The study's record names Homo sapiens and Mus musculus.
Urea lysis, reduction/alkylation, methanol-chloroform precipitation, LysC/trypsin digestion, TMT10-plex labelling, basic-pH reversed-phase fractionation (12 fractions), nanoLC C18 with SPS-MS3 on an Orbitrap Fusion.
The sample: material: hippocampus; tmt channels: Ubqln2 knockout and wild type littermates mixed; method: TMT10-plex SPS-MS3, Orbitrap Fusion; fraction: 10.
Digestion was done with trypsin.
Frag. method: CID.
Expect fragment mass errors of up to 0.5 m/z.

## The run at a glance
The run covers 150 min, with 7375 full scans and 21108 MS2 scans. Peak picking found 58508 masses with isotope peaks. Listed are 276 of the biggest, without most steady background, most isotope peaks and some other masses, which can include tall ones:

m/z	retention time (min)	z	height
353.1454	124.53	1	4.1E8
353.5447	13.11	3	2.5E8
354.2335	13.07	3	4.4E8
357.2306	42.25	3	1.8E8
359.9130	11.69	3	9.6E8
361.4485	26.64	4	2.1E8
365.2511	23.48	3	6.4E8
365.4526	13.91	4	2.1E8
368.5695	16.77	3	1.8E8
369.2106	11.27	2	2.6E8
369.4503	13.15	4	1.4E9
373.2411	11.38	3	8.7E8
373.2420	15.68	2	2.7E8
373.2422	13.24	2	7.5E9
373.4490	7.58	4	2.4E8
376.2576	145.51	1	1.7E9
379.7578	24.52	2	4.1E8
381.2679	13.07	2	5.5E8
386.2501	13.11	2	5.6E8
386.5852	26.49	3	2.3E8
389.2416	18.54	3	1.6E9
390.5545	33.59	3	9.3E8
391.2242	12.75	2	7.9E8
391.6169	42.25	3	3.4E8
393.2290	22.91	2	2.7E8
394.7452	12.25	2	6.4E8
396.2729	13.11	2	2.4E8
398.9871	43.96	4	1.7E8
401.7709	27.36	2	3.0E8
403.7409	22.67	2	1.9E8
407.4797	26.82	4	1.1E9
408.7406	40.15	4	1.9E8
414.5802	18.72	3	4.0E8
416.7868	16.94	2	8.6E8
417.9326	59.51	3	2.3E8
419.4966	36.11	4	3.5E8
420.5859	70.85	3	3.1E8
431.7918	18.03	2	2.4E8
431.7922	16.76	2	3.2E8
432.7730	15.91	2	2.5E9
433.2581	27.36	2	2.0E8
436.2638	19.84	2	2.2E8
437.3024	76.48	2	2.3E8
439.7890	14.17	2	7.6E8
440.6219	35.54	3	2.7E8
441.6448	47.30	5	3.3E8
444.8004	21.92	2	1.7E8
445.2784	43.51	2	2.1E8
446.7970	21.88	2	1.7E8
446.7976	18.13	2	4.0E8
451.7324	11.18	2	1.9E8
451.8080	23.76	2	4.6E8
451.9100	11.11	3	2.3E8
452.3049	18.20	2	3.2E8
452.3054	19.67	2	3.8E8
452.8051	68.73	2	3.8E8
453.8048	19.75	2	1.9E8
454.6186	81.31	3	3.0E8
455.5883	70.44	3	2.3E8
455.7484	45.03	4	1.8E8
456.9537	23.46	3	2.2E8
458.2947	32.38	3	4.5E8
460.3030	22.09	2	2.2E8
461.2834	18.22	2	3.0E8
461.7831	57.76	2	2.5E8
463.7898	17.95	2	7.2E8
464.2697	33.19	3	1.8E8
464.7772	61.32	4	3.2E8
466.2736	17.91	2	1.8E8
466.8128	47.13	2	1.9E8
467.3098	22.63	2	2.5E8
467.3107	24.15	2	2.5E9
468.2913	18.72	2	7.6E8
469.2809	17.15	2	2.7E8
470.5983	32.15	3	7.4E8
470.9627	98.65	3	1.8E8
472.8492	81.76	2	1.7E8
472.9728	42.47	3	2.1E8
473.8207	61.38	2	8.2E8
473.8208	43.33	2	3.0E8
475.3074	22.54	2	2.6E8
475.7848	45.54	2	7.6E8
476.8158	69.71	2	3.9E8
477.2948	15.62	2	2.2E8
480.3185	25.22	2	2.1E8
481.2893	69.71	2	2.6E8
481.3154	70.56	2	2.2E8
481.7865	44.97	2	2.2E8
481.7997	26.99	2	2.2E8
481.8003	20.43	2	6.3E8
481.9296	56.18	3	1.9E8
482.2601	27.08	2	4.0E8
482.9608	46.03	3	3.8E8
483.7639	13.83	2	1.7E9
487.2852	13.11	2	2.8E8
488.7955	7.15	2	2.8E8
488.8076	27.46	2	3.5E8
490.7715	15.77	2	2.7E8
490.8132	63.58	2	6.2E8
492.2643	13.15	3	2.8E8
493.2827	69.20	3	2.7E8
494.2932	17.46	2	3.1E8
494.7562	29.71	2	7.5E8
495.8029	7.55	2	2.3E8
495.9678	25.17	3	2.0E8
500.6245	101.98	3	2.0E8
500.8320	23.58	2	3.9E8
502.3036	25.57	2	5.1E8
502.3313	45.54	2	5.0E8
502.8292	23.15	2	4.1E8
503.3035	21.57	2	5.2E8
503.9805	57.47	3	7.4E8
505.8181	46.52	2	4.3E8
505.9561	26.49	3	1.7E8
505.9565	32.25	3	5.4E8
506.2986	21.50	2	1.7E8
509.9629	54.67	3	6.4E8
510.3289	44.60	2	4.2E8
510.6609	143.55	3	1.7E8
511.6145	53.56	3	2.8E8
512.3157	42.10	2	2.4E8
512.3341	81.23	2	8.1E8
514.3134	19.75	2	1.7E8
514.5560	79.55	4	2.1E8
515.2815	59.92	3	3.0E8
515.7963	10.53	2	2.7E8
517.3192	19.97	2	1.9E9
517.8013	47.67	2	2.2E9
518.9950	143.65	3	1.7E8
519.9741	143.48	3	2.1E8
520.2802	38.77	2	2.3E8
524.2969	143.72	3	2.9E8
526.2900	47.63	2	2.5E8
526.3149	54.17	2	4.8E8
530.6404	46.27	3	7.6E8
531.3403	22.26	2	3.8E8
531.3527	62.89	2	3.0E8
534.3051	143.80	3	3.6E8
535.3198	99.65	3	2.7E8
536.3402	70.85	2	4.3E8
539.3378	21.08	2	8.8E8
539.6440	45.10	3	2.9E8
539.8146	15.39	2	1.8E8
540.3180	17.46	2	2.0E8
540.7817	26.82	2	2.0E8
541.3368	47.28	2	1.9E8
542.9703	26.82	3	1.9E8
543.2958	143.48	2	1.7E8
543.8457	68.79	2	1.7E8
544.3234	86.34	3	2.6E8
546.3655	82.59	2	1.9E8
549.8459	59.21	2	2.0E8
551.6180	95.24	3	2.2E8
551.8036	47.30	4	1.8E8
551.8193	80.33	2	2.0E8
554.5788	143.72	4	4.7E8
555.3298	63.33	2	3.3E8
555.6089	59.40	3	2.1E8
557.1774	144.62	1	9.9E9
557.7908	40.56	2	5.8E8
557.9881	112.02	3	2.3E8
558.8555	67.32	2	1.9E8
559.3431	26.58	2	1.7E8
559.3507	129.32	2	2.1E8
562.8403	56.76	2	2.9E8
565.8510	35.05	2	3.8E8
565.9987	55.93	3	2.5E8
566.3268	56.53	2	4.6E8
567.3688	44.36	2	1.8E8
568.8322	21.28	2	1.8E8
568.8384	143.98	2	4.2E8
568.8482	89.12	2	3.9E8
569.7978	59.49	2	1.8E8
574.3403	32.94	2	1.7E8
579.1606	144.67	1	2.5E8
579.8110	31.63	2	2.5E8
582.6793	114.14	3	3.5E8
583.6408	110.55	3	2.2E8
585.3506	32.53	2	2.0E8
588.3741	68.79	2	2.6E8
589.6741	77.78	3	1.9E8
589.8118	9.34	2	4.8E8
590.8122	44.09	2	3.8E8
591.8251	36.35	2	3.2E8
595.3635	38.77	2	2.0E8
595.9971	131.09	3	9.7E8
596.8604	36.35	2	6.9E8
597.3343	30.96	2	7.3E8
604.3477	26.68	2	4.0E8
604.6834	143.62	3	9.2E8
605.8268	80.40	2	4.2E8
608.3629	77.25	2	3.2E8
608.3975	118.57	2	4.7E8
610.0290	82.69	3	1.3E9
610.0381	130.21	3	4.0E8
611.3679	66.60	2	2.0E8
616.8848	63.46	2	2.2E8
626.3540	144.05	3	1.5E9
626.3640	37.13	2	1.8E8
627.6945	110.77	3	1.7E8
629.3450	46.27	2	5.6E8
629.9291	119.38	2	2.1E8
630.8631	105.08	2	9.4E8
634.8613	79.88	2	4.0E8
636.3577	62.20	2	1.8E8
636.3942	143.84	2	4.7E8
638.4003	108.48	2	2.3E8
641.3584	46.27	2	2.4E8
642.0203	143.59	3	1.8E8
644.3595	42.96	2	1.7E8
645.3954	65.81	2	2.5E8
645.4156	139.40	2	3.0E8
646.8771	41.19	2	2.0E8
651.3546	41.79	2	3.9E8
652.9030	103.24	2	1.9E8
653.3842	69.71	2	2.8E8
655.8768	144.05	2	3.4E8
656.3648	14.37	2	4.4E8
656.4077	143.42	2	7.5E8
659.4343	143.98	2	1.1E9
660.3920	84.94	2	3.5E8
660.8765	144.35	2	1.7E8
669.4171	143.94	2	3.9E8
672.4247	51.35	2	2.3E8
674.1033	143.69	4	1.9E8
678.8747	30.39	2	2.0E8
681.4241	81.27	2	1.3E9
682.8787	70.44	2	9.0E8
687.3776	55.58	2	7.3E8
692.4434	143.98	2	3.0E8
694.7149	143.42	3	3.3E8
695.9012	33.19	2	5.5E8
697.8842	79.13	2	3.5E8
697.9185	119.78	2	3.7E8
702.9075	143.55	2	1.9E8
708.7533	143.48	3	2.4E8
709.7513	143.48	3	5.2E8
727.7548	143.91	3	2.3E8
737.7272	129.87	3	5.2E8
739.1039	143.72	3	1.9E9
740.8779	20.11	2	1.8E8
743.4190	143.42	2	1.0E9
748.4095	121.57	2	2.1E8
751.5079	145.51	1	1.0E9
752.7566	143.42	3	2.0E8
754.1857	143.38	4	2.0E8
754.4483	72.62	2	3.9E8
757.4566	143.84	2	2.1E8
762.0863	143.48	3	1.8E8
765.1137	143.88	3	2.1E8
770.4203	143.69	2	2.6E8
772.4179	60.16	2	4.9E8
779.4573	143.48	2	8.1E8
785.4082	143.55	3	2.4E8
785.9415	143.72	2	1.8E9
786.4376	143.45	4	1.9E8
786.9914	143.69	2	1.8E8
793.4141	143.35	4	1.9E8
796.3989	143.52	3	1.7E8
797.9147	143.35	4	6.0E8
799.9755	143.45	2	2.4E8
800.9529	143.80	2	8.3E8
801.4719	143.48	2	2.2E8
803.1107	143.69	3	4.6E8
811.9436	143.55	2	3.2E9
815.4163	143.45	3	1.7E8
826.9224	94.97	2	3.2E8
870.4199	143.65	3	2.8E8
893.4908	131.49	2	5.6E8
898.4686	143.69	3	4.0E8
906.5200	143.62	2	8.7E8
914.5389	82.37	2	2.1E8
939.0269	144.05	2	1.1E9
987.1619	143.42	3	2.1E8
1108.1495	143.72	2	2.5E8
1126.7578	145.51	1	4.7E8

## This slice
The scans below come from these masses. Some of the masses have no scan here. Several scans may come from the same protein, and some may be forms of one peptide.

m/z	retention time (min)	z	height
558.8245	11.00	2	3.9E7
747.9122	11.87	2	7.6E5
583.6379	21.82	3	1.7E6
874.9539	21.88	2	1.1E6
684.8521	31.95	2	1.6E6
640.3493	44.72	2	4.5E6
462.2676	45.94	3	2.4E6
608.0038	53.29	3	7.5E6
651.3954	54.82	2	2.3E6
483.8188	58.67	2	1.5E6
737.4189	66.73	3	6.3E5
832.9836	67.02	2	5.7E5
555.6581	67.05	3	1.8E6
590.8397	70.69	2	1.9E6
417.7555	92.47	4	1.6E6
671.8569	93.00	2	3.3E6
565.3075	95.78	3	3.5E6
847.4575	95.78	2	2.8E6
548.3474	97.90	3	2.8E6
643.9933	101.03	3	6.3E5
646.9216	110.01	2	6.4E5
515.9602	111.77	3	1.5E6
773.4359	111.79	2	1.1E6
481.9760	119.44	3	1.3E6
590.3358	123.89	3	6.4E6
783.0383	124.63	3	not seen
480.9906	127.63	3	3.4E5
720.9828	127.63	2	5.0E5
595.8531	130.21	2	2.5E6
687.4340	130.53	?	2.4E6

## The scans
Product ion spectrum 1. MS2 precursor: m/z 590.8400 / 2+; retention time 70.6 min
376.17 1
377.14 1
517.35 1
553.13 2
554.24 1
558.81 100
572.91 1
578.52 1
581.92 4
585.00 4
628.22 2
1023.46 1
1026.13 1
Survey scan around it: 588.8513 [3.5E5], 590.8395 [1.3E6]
Proposed peptide: [+229.1629]-M[+15.9949]LIQQFR (very likely)
From: E3 ubiquitin-protein transferase MAEA (Maea, Q4VC33)
Fragment assignments:
ion	m/z
parent-18^2	581.92

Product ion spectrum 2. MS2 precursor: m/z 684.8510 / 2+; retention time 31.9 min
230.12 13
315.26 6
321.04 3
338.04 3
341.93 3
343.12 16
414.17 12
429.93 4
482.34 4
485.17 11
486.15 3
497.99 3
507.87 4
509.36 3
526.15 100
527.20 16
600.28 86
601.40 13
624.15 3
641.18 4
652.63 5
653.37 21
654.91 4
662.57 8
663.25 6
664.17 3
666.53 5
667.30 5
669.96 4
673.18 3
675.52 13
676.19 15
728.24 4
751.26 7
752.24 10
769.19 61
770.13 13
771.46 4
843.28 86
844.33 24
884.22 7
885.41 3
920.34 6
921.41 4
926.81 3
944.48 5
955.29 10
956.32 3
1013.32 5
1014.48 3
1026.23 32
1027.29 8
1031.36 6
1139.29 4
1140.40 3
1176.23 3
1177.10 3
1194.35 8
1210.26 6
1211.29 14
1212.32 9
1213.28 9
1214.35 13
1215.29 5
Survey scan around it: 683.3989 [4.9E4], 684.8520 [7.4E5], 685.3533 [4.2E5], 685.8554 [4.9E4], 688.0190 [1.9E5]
Proposed peptide: [+229.1629]-LAADQDTSYR (near certain)
From: DmX-like protein 2 (Dmxl2, Q8BPN8)
Fragment assignments:
ion	m/z
a1	315.26
y2	338.04
b1	343.12
b2	414.17
b3	485.17
b3 isotope	486.15
y4	526.15
y4 isotope	527.20
b4	600.28
b4 isotope	601.40
y5-17	624.15
y5	641.18
parent-18^2	675.52
b5	728.24
y6-18	751.26
y6-17	752.24
y6	769.19
y6 isotope	770.13
b6	843.28
b6 isotope	844.33
y7	884.22
y7 isotope	885.41
b7	944.48
y8	955.29
y8 isotope	956.32
b8-18	1013.32
y9	1026.23
y9 isotope	1027.29
b8	1031.36
b9	1194.35

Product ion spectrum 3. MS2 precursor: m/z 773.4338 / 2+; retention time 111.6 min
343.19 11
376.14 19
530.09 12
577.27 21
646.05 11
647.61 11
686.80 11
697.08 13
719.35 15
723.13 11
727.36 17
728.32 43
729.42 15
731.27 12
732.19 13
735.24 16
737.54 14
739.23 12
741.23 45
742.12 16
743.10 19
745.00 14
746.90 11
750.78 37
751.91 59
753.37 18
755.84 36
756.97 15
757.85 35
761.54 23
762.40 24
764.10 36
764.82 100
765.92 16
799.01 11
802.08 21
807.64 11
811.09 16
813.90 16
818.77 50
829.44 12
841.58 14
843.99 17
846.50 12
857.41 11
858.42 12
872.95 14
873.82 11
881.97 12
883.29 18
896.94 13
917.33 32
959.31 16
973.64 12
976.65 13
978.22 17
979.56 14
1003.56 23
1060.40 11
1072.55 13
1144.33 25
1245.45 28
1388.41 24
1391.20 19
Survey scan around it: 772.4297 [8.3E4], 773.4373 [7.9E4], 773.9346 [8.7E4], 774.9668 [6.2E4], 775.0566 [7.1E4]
Proposed peptide: [+229.1629]-ATWTEVVQINR (near certain)
From: Dual specificity calcium/calmodulin-dependent 3',5'-cyclic nucleotide phosphodiesterase 1C (Pde1c, Q64338)
Fragment assignments:
ion	m/z
y4	530.09
y6	728.32
y6 isotope	729.42
parent-18^2	764.10
y7	857.41
b6	917.33
y9 or b8	1144.33
y10	1245.45

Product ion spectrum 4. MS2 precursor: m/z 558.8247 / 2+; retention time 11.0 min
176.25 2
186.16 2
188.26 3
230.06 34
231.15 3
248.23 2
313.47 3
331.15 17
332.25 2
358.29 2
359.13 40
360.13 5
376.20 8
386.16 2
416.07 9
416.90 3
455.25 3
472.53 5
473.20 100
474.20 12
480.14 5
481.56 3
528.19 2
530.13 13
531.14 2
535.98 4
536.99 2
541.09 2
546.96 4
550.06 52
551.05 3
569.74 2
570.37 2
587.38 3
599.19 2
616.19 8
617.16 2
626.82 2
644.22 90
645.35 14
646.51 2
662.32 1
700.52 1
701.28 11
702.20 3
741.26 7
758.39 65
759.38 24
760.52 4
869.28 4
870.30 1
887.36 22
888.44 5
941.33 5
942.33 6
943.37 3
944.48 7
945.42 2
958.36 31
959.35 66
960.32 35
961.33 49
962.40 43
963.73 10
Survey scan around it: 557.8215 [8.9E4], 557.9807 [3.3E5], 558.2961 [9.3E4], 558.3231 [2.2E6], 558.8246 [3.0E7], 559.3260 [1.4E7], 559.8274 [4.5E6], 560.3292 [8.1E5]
Proposed peptide: [+229.1629]-EGGGNPK[+229.1629] (near certain)
From: Talin-2 (Tln2, Q71LX4)
Fragment assignments:
ion	m/z
a1	331.15
b1	359.13
b1 isotope	360.13
y1	376.20
b2	416.07
b2 isotope	416.90
y2 or b3	473.20
b4	530.13
b4 isotope	531.14
parent-18^2	550.06
y3	587.38
a5	616.19
y4 or b5	644.22
y5	701.28
y5 isotope	702.20
y6	758.39
y6 isotope	759.38

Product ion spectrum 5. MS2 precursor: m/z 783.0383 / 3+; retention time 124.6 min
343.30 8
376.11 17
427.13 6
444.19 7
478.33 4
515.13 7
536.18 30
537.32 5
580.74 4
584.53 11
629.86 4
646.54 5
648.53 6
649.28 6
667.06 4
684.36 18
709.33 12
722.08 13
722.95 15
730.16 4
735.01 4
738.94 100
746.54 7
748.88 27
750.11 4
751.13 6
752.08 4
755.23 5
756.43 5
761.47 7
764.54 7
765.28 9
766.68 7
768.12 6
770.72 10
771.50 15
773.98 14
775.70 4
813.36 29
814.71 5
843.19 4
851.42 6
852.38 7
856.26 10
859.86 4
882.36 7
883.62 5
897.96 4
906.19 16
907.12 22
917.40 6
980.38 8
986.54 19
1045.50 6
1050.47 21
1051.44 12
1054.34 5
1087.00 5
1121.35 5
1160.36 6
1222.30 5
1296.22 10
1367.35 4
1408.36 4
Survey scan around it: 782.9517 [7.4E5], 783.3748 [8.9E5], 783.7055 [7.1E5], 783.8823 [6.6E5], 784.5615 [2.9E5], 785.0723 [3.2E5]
Proposed peptide: [+229.1629]-TFAC[+57.0215]ESELEAEEWC[+57.0215]K[+229.1629] (near certain)
From: Docking protein 6 (Dok6, Q2MHE5)
Fragment assignments:
ion	m/z
y1	376.11
b2	478.33
y2	536.18
y2 isotope	537.32
b8^2	584.53
b10^2	684.36
b4	709.33
y3	722.08
b11^2	748.88
y10^2	755.23
b12^2	813.36
y4	851.42
b13^2	906.19
y5	980.38
b14^2	986.54
b7	1054.34

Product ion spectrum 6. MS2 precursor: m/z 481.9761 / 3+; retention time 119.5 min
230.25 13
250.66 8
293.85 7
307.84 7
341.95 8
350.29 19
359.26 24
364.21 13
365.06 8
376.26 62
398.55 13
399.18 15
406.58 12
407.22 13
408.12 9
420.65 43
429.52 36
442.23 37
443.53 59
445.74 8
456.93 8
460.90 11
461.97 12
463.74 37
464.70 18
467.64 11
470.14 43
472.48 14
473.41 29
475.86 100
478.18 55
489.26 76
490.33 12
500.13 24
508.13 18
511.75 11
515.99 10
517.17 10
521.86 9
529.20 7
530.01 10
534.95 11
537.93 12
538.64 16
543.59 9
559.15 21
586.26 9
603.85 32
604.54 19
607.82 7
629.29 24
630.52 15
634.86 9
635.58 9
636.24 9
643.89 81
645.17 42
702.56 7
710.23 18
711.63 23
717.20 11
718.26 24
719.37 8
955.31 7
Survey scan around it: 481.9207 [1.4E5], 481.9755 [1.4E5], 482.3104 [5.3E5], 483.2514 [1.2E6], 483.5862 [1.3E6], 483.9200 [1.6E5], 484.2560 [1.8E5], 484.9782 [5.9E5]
Proposed peptide: [+229.1629]-RMPLLDIK[+229.1629] (very likely); [+229.1629]-MPLRLDIK[+229.1629] (long shot)
The evidence is split between these peptides.
From: Small integral membrane protein 29 (Smim29, Q8R043)
Fragment assignments (best match):
ion	m/z
b3^2	307.84
y4^2 or y1-17	359.26
b4^2	364.21
y1	376.26
b5^2	420.65
b6^2	478.18
y2 or a2	489.26
b2	517.17
y7^2	530.01
b7^2	534.95
a3 or y3-18	586.26
y3	604.54
b6	955.31

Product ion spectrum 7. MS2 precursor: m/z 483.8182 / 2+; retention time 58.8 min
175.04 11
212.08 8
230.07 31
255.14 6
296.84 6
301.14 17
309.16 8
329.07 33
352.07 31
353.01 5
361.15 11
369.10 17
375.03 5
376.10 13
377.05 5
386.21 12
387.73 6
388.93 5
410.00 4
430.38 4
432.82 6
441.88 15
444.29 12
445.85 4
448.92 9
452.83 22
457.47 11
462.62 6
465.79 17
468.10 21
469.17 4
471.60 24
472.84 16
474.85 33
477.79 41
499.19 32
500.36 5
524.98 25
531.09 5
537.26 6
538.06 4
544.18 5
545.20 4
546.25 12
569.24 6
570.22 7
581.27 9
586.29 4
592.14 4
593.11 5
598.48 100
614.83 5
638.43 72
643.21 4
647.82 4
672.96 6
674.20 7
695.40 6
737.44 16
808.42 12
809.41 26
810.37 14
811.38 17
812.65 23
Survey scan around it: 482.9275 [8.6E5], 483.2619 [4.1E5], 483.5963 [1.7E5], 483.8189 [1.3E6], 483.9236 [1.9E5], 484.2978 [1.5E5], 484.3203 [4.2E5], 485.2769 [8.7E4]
Proposed peptide: [+229.1629]-VGIVPPR (near certain)
From: Pleckstrin homology domain-containing family A member 6 (Plekha6, Q7TQG1)
Fragment assignments:
ion	m/z
y1	175.04
a1	301.14
b1	329.07
y3-17	352.07
y3-17 isotope	353.01
y3	369.10
b2	386.21
y4	468.10
y4 isotope	469.17
parent-18^2	474.85
b3	499.19
b3 isotope	500.36
y5	581.27
b4	598.48
y6	638.43
b5	695.40

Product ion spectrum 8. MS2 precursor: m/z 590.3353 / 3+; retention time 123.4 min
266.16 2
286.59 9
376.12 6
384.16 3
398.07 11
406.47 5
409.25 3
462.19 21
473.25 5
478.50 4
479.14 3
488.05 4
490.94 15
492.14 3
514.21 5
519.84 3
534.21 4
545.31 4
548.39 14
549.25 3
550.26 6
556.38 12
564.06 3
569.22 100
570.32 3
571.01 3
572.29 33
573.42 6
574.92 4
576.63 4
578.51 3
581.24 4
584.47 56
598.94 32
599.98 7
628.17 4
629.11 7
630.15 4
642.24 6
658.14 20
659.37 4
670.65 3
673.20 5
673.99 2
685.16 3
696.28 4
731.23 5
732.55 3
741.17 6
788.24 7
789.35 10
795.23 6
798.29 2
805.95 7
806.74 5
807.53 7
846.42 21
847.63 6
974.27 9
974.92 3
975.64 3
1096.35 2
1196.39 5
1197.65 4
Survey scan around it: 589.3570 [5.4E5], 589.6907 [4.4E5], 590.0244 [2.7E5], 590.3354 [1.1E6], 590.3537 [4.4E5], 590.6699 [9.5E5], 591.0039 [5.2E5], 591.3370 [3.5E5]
Proposed peptide: [+229.1629]-EEGIHQGFQLLLR (near certain)
From: Leukocyte elastase inhibitor (Serpinb9, O08797)
Fragment assignments:
ion	m/z
b5^2	398.07
b6^2	462.19
b2	488.05
b7^2	490.94
y4	514.21
y9^2	556.38
parent-18^3	584.47
b9^2	628.17
y5	642.24
b4	658.14
y6	789.35
b5	795.23
y7	846.42
y8	974.27

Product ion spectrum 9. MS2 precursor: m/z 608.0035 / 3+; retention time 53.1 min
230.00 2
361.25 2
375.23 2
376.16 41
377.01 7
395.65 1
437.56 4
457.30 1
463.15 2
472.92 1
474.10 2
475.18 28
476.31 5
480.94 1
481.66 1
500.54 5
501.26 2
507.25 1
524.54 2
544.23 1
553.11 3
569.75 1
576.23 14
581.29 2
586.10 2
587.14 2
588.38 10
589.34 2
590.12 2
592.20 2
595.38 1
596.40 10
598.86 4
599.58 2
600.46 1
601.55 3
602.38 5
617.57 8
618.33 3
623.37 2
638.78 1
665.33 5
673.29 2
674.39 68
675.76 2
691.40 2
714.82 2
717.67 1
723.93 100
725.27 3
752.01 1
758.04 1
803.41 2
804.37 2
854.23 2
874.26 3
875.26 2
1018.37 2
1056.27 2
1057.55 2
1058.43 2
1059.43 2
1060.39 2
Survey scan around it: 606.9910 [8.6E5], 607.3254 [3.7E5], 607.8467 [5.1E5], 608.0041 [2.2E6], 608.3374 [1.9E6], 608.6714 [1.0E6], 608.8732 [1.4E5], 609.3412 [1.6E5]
Proposed peptide: [+229.1629]-TESGAQASGSELVK[+229.1629] (near certain)
From: Dedicator of cytokinesis protein 9 (Dock9, Q8BIK4)
Fragment assignments:
ion	m/z
y1	376.16
y1 isotope	377.01
b7^2	437.56
y2	475.18
y2 isotope	476.31
b10^2	553.11
a4	576.23
y3	588.38
y3 isotope	589.34
b11^2	617.57
b12-18^2	665.33
b12^2	674.39
b13-18^2	714.82
b13^2	723.93
b6	803.41
b7	874.26
b7 isotope	875.26

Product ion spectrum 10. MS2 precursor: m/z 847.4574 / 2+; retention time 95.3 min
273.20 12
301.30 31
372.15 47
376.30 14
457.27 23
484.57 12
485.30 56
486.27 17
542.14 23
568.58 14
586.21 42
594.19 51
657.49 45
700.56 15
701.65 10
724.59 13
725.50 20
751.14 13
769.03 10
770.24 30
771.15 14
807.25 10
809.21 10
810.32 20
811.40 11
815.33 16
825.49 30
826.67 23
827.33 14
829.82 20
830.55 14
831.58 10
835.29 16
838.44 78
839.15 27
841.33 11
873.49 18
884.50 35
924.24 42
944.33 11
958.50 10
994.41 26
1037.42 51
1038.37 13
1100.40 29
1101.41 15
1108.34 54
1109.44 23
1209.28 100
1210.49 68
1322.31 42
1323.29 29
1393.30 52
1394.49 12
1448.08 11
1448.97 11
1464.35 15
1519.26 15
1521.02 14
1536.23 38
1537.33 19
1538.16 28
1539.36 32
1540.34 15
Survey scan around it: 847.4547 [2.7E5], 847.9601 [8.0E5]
Proposed peptide: [+229.1629]-AAITALNSESNFAR (near certain)
From: Citrate synthase, mitochondrial (Cs, Q9CZU6)
Fragment assignments:
ion	m/z
a1	273.20
b1	301.30
b2	372.15
a3	457.27
b3	485.30
b3 isotope	486.27
b4	586.21
y5	594.19
b5	657.49
b6	770.24
b6 isotope	771.15
y7	810.32
y7 isotope	811.40
parent-18^2	838.44
b7	884.50
y8	924.24
y9	1037.42
y9 isotope	1038.37
b9	1100.40
b9 isotope	1101.41
y10	1108.34
y10 isotope	1109.44
y11	1209.28
y12	1322.31
y12 isotope	1323.29
y13	1393.30
y13 isotope	1394.49

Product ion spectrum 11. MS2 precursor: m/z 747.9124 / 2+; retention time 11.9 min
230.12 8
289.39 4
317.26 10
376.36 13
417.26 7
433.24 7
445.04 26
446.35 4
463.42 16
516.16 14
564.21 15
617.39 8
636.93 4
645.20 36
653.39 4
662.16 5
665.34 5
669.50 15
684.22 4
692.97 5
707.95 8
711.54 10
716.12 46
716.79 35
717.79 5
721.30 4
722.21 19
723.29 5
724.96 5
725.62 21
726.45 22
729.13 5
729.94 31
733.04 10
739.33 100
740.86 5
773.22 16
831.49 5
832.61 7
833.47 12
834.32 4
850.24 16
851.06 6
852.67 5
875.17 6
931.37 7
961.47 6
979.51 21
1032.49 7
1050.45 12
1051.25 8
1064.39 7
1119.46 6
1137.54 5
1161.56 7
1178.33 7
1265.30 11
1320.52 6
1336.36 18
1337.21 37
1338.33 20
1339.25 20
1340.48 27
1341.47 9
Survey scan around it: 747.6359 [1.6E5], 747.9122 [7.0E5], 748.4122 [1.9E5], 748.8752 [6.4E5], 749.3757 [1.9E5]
Proposed peptide: [+229.1629]-SQAEQGTTSK[+229.1629] (near certain)
From: Dual specificity calcium/calmodulin-dependent 3',5'-cyclic nucleotide phosphodiesterase 1C (Pde1c, Q64338)
Fragment assignments:
ion	m/z
b1	317.26
y1	376.36
b2	445.04
y2	463.42
b3	516.16
y3	564.21
a4	617.39
b4	645.20
y4	665.34
y5	722.21
y5 isotope	723.29
b5	773.22
y6-17	833.47
y6-17 isotope	834.32
y6	850.24
y6 isotope	851.06
b7	931.37
y7-18	961.47
y7	979.51
y8	1050.45
b9	1119.46
y9-17	1161.56
y9	1178.33

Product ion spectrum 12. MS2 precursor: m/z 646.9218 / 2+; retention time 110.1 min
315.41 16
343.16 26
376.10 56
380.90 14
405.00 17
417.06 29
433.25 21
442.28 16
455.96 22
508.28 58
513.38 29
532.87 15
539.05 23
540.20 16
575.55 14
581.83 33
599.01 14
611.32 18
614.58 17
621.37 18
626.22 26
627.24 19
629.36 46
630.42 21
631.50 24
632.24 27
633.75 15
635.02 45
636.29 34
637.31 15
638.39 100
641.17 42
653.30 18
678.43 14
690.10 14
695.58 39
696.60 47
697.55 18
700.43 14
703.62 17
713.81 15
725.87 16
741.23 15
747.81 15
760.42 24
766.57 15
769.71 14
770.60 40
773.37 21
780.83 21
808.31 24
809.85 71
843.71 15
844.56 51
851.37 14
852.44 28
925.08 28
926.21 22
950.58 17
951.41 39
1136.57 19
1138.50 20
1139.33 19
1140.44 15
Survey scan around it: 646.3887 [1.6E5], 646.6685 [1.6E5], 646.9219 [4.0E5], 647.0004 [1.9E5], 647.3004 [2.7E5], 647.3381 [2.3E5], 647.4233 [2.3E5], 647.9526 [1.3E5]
Proposed peptide: [+229.1629]-LVAQLYK[+229.1629] (very likely)
From: Citrate synthase, mitochondrial (Cs, Q9CZU6)
Fragment assignments:
ion	m/z
b1	343.16
y1	376.10
b2	442.28
b3	513.38
y2	539.05
b4	641.17
y5	851.37
y6	950.58

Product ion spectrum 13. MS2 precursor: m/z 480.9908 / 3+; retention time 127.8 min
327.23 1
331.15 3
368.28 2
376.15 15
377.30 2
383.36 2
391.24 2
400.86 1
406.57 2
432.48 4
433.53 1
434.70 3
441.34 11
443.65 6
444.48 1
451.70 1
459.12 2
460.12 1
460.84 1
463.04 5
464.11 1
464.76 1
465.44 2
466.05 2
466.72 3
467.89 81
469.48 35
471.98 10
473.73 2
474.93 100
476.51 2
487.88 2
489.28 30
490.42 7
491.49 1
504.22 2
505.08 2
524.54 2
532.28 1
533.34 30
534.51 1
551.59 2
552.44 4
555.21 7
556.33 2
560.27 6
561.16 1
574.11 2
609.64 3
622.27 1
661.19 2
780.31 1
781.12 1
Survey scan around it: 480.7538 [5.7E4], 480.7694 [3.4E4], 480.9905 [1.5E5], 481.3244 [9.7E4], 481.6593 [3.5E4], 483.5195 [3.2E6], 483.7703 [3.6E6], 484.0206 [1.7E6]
Proposed peptide: [+229.1629]-LLVPQTAIK[+229.1629] (near certain)
From: Transmembrane protein 200A (Tmem200a, Q8C817)
Fragment assignments:
ion	m/z
y4^2	331.15
y1	376.15
y1 isotope	377.30
b6^2	441.34
y6^2	443.65
b7-18^2	467.89
parent-18^3	474.93
y2	489.28
y2 isotope	490.42
b8^2	533.34
b3	555.21
b3 isotope	556.33
y3	560.27
y3 isotope	561.16

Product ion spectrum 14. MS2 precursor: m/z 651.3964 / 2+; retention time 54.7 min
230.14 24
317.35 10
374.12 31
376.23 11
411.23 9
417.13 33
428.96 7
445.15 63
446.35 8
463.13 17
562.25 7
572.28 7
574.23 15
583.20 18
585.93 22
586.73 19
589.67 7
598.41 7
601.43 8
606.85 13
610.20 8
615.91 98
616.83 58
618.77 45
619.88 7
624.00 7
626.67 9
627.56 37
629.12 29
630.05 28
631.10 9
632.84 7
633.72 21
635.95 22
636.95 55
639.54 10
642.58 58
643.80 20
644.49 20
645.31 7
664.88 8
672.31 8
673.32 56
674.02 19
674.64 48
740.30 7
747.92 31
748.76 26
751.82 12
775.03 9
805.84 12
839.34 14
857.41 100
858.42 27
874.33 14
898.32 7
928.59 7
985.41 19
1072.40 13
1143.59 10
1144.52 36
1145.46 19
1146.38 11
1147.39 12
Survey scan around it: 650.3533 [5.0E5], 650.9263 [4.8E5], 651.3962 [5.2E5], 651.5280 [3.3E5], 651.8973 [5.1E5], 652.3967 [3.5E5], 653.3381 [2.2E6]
Proposed peptide: [+229.1629]-SGAPSPLSK[+229.1629] (very likely)
From: Clathrin coat assembly protein AP180 (Snap91, Q61548)
Fragment assignments:
ion	m/z
b2	374.12
y1	376.23
a3	417.13
b3	445.15
y2	463.13
b5	629.12
parent-18^2	642.58
y4	673.32
b7	839.34
y6	857.41
y6 isotope	858.42
a8	898.32
y7	928.59
y8	985.41

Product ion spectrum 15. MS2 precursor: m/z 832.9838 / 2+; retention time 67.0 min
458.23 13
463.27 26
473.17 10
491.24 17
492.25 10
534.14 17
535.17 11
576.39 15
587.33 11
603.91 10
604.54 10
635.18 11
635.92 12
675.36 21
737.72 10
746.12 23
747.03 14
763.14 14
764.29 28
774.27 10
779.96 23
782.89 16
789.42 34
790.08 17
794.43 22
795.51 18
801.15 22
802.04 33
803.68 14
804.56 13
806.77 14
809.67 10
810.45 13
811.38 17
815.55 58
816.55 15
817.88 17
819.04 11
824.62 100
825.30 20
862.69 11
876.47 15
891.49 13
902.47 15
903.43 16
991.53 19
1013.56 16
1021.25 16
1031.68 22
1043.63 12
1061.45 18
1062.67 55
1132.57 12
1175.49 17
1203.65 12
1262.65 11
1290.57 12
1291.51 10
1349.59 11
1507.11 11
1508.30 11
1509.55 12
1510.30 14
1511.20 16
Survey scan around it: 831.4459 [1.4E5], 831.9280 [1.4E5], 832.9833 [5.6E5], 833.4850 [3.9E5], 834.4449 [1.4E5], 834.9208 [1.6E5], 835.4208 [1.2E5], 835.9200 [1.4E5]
Proposed peptide: [+229.1629]-SSSIANLQTASK[+229.1629] (near certain)
From: DmX-like protein 2 (Dmxl2, Q8BPN8)
Fragment assignments:
ion	m/z
y2 or a3	463.27
b3-18	473.17
b3	491.24
a4	576.39
b5	675.36
b6	789.42
y6	876.47
b7	902.47
b8-17	1013.56
y8	1061.45

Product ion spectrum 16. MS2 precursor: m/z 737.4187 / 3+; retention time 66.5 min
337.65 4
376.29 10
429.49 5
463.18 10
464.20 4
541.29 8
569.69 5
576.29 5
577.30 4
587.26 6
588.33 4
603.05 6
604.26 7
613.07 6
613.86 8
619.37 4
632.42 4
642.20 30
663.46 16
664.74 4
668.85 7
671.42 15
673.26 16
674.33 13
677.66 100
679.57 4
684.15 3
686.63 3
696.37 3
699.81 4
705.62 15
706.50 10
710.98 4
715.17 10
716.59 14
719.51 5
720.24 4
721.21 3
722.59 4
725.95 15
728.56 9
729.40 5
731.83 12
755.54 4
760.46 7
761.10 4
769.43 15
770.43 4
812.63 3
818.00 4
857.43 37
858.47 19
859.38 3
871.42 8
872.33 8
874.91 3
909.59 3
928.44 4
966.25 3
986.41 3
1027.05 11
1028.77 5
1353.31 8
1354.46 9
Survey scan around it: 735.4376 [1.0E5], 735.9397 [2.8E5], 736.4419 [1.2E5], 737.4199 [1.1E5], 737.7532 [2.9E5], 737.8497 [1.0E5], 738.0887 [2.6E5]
Proposed peptide: [+229.1629]-K[+229.1629]PGN[-17.0265]NEGSGAPSPLSK[+229.1629] (toss-up); [+229.1629]-K[+229.1629]PGNN[-17.0265]EGSGAPSPLSK[+229.1629] (long shot)
Same sequence; the site is what is uncertain.
From: Clathrin coat assembly protein AP180 (Snap91, Q61548), if the peptide is right
Fragment assignments (best match):
ion	m/z
y1	376.29
y2	463.18
b6^2	541.29
b7^2	569.69
y3	576.29
b1	587.26
b9^2	642.20
y4	673.26
b10^2	677.66
b11^2	725.95
b12^2	769.43
b13^2	818.00
y6	857.43
y6 isotope	858.47
y7	928.44

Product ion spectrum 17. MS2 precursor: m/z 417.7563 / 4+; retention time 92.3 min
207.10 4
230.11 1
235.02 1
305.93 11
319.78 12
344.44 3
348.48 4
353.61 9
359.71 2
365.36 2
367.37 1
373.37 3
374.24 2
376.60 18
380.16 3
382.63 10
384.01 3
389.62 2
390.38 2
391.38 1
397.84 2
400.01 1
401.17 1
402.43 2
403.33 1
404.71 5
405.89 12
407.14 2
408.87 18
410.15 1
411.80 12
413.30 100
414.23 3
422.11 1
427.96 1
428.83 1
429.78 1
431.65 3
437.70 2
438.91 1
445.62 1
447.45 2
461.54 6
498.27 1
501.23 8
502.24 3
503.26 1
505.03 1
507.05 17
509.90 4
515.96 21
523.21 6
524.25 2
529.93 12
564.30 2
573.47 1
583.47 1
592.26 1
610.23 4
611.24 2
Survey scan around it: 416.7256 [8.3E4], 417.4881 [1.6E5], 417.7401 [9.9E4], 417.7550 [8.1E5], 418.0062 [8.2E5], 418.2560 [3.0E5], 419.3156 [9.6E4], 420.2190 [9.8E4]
Proposed peptide: [+229.1629]-LTGHGLIHSFK[+229.1629] (near certain)
From: DmX-like protein 2 (Dmxl2, Q8BPN8)
Fragment assignments:
ion	m/z
y3^2	305.93
b4^2	319.78
b8^3	353.61
b9^3	382.63
b6^2	404.71
y9^3	408.87
parent-18^4	413.30
b3	501.23
b3 isotope	502.24
y7^2	515.96
y2	523.21
y2 isotope	524.25
b8^2	529.93
y3	610.23
y3 isotope	611.24

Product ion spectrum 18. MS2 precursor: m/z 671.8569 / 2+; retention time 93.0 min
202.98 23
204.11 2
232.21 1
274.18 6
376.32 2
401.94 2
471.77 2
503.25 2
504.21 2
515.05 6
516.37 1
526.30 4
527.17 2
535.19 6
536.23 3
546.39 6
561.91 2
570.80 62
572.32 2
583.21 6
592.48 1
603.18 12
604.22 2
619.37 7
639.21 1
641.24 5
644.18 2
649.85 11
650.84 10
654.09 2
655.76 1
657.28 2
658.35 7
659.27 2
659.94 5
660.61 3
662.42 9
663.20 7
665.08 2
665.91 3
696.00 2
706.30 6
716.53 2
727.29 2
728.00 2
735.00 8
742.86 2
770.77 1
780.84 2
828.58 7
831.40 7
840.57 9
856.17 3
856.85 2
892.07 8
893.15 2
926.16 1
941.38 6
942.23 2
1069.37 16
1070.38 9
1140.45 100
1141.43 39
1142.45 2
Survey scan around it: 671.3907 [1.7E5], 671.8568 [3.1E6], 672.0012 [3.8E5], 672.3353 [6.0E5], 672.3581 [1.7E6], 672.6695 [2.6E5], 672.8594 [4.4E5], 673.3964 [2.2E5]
Proposed peptide: [+229.1629]-GDIPDLTQAPS (near certain)
From: Clathrin coat assembly protein AP180 (Snap91, Q61548)
Fragment assignments:
ion	m/z
y2	202.98
y3	274.18
b3	515.05
parent-18^2	662.42
b5	727.29
b6	840.57
b8	1069.37
b8 isotope	1070.38
b9	1140.45
b9 isotope	1141.43

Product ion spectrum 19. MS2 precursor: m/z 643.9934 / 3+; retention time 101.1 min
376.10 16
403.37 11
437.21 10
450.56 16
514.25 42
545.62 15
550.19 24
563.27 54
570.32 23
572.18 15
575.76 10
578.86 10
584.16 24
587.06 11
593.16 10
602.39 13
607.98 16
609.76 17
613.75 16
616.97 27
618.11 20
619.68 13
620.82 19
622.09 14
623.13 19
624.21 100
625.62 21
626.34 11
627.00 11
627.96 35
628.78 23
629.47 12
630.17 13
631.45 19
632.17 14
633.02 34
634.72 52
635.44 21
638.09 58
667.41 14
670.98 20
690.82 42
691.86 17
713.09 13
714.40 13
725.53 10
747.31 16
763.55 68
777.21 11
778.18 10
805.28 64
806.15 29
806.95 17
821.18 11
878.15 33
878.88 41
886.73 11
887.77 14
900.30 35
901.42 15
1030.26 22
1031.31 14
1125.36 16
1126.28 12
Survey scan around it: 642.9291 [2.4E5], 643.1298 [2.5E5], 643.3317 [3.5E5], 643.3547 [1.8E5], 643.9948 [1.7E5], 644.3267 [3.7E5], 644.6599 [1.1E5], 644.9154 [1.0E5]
Proposed peptide: [+229.1629]-NLGMC[+57.0215]PQHNVLFDR (near certain)
From: ATP-binding cassette sub-family A member 2 (Abca2, P41234)
Fragment assignments:
ion	m/z
y3	437.21
y7^2	450.56
b3	514.25
y4	550.19
y9^2	563.27
b8^2	584.16
parent-18^3	638.09
b10^2	690.82
b11^2	747.31
b5	805.28
b5 isotope	806.15
b13^2	878.88
y7	900.30
y7 isotope	901.42

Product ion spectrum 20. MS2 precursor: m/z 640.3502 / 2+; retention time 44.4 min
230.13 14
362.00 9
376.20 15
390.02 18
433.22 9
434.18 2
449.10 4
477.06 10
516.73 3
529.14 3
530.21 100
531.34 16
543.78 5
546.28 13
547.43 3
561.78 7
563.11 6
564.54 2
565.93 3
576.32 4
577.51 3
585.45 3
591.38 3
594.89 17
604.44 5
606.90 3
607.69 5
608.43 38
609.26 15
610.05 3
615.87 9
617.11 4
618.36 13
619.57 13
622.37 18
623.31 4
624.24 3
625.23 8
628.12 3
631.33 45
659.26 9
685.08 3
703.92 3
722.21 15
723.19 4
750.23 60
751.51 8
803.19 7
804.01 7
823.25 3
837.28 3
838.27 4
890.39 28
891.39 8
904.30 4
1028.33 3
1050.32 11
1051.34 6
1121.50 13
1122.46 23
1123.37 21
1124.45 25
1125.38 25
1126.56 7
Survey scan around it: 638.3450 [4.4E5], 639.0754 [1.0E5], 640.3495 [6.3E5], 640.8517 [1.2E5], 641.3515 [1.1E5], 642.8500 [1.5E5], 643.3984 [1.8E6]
Proposed peptide: [+229.1629]-C[+57.0215]SC[+57.0215]LPGK[+229.1629] (very likely)
From: Chemokine-like protein TAFA-1 (Tafa1, Q7TPG8)
Fragment assignments:
ion	m/z
a1	362.00
y1	376.20
b1	390.02
y2	433.22
y2 isotope	434.18
a2	449.10
b2	477.06
y3	530.21
y3 isotope	531.34
parent-18^2	631.33
a4	722.21
b4	750.23
y6	890.39
y6 isotope	891.39
b6	904.30

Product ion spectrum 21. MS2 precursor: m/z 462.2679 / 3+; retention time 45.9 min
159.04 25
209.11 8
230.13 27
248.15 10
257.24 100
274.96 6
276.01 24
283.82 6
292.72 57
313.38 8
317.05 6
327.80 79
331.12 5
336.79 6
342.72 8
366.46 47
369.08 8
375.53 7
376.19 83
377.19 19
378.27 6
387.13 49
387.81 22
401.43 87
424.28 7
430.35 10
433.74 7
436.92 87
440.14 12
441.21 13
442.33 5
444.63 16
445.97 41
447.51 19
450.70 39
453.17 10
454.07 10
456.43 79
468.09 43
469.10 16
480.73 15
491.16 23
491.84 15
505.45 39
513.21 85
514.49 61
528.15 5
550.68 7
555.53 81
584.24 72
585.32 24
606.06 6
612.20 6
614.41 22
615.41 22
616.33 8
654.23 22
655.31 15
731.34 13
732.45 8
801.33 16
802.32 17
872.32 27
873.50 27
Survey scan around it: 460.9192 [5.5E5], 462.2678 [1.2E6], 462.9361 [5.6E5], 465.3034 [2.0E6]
Proposed peptide: [+229.1629]-THWFAHK[+229.1629] (near certain)
From: Ankyrin repeat and MYND domain-containing protein 2 (Ankmy2, Q3TPE9)
Fragment assignments:
ion	m/z
W immonium	159.04
y2^2	257.24
y3^2	292.72
b3^2	327.80
b1	331.12
y4^2	366.46
y1	376.19
y1 isotope	377.19
b4^2	401.43
b5^2	436.92
a2	440.14
parent-18^3	456.43
b2	468.09
b2 isotope	469.10
b6^2	505.45
y2	513.21
y6^2	528.15
y3	584.24
y3 isotope	585.32
b3	654.23
y4	731.34
y4 isotope	732.45
b4	801.33
b5	872.32

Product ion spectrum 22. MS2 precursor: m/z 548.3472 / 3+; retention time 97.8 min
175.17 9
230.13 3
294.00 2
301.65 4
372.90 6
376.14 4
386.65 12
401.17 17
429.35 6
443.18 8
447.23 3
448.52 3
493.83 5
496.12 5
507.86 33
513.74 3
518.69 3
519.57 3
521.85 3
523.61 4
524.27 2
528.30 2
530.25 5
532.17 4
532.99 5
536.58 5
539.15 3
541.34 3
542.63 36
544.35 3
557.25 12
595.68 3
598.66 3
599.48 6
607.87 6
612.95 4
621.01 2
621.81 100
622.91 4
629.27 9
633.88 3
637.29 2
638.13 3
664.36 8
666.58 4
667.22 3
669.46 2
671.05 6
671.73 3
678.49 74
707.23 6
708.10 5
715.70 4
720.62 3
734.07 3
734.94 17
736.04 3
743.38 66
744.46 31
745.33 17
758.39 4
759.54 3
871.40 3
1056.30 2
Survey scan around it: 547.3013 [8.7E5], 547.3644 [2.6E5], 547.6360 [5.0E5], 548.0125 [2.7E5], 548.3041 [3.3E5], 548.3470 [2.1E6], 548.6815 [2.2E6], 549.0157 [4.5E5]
Proposed peptide: [+229.1629]-K[+229.1629]GQLEVEIIR (near certain)
From: Regulating synaptic membrane exocytosis protein 2 (Rims2, Q9EQZ7)
Fragment assignments:
ion	m/z
y1	175.17
b3^2	386.65
y3	401.17
b4^2	443.18
b5^2	507.86
y4	530.25
parent-18^3	542.63
b6^2	557.25
b7^2	621.81
y5	629.27
b8^2	678.49
b9^2	734.94
y6	758.39
y7	871.40

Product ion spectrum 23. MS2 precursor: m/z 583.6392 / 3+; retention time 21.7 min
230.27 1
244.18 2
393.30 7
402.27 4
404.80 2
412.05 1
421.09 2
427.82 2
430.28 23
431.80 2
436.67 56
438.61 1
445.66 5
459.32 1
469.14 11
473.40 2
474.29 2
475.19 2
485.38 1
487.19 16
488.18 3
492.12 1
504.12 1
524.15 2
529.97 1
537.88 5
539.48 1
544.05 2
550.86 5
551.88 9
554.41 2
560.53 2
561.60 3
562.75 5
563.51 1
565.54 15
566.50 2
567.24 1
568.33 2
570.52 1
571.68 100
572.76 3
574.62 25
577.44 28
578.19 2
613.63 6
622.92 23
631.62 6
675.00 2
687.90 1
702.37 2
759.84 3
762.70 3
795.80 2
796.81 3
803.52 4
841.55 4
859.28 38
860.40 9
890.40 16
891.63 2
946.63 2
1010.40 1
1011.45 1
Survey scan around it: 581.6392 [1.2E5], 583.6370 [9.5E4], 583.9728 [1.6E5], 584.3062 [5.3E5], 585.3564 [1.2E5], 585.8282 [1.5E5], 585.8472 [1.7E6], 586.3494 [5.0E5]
Proposed peptide: [+229.1629]-TGSVQTSPSSTPGTGR (near certain)
From: Regulating synaptic membrane exocytosis protein 2 (Rims2, Q9EQZ7)
Fragment assignments:
ion	m/z
y5^2	244.18
y9^2	430.28
y5-18	469.14
y5	487.19
y5 isotope	488.18
b9^2	537.88
b11-18^2	622.92
b6	803.52
y9	859.28
y9 isotope	860.40
b7	890.40

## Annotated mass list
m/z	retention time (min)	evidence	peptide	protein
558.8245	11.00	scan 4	[+229.1629]-EGGGNPK[+229.1629]	Tln2
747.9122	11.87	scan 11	[+229.1629]-SQAEQGTTSK[+229.1629]	Pde1c
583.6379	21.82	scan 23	[+229.1629]-TGSVQTSPSSTPGTGR	Rims2
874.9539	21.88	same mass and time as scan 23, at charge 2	[+229.1629]-TGSVQTSPSSTPGTGR	Rims2
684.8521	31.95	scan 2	[+229.1629]-LAADQDTSYR	Dmxl2
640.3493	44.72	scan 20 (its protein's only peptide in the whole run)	[+229.1629]-C[+57.0215]SC[+57.0215]LPGK[+229.1629]	Tafa1 (rests on one peptide)
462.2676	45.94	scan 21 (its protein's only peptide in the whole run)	[+229.1629]-THWFAHK[+229.1629]	Ankmy2 (rests on one peptide)
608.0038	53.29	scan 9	[+229.1629]-TESGAQASGSELVK[+229.1629]	Dock9
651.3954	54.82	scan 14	[+229.1629]-SGAPSPLSK[+229.1629]	Snap91
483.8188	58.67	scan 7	[+229.1629]-VGIVPPR	Plekha6
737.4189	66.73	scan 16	[+229.1629]-K[+229.1629]PGN[-17.0265]NEGSGAPSPLSK[+229.1629] (only a guess)	Snap91, if the peptide is right
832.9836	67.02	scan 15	[+229.1629]-SSSIANLQTASK[+229.1629]	Dmxl2
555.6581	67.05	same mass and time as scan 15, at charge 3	[+229.1629]-SSSIANLQTASK[+229.1629]	Dmxl2
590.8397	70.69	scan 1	[+229.1629]-M[+15.9949]LIQQFR	Maea
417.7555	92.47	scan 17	[+229.1629]-LTGHGLIHSFK[+229.1629]	Dmxl2
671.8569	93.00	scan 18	[+229.1629]-GDIPDLTQAPS	Snap91
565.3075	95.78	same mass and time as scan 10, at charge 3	[+229.1629]-AAITALNSESNFAR	Cs
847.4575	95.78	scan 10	[+229.1629]-AAITALNSESNFAR	Cs
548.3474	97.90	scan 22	[+229.1629]-K[+229.1629]GQLEVEIIR	Rims2
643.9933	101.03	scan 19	[+229.1629]-NLGMC[+57.0215]PQHNVLFDR	Abca2
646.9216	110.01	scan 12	[+229.1629]-LVAQLYK[+229.1629]	Cs
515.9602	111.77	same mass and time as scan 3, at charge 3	[+229.1629]-ATWTEVVQINR	Pde1c
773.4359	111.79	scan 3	[+229.1629]-ATWTEVVQINR	Pde1c
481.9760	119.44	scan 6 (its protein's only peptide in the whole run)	[+229.1629]-RMPLLDIK[+229.1629]	Smim29 (rests on one peptide)
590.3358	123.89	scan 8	[+229.1629]-EEGIHQGFQLLLR	Serpinb9
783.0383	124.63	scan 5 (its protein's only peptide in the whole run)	[+229.1629]-TFAC[+57.0215]ESELEAEEWC[+57.0215]K[+229.1629]	Dok6 (rests on one peptide)
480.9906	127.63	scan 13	[+229.1629]-LLVPQTAIK[+229.1629]	Tmem200a
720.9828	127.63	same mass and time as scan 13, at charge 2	[+229.1629]-LLVPQTAIK[+229.1629]	Tmem200a
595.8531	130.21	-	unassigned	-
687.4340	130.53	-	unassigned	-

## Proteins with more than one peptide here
- Scans 2, 15 and 17: 3 peptides of DmX-like protein 2 (Dmxl2, Q8BPN8). These scans cover residues 959-970, 1434-1443 and 2967-2977 of its 3032 residues.
- Scans 3 and 11: 2 peptides of Dual specificity calcium/calmodulin-dependent 3',5'-cyclic nucleotide phosphodiesterase 1C (Pde1c, Q64338). These scans cover residues 508-518 and 554-563 of its 706 residues.
- Scans 10 and 12: 2 peptides of Citrate synthase, mitochondrial (Cs, Q9CZU6). These scans cover residues 170-183 and 376-382 of its 464 residues.
- Scans 14 and 18: 2 peptides of Clathrin coat assembly protein AP180 (Snap91, Q61548). These scans cover residues 262-272 and 296-304 of its 901 residues. Scan 16 may belong here too.
- Scans 22 and 23: 2 peptides of Regulating synaptic membrane exocytosis protein 2 (Rims2, Q9EQZ7). These scans cover residues 1089-1104 and 1388-1397 of its 1530 residues.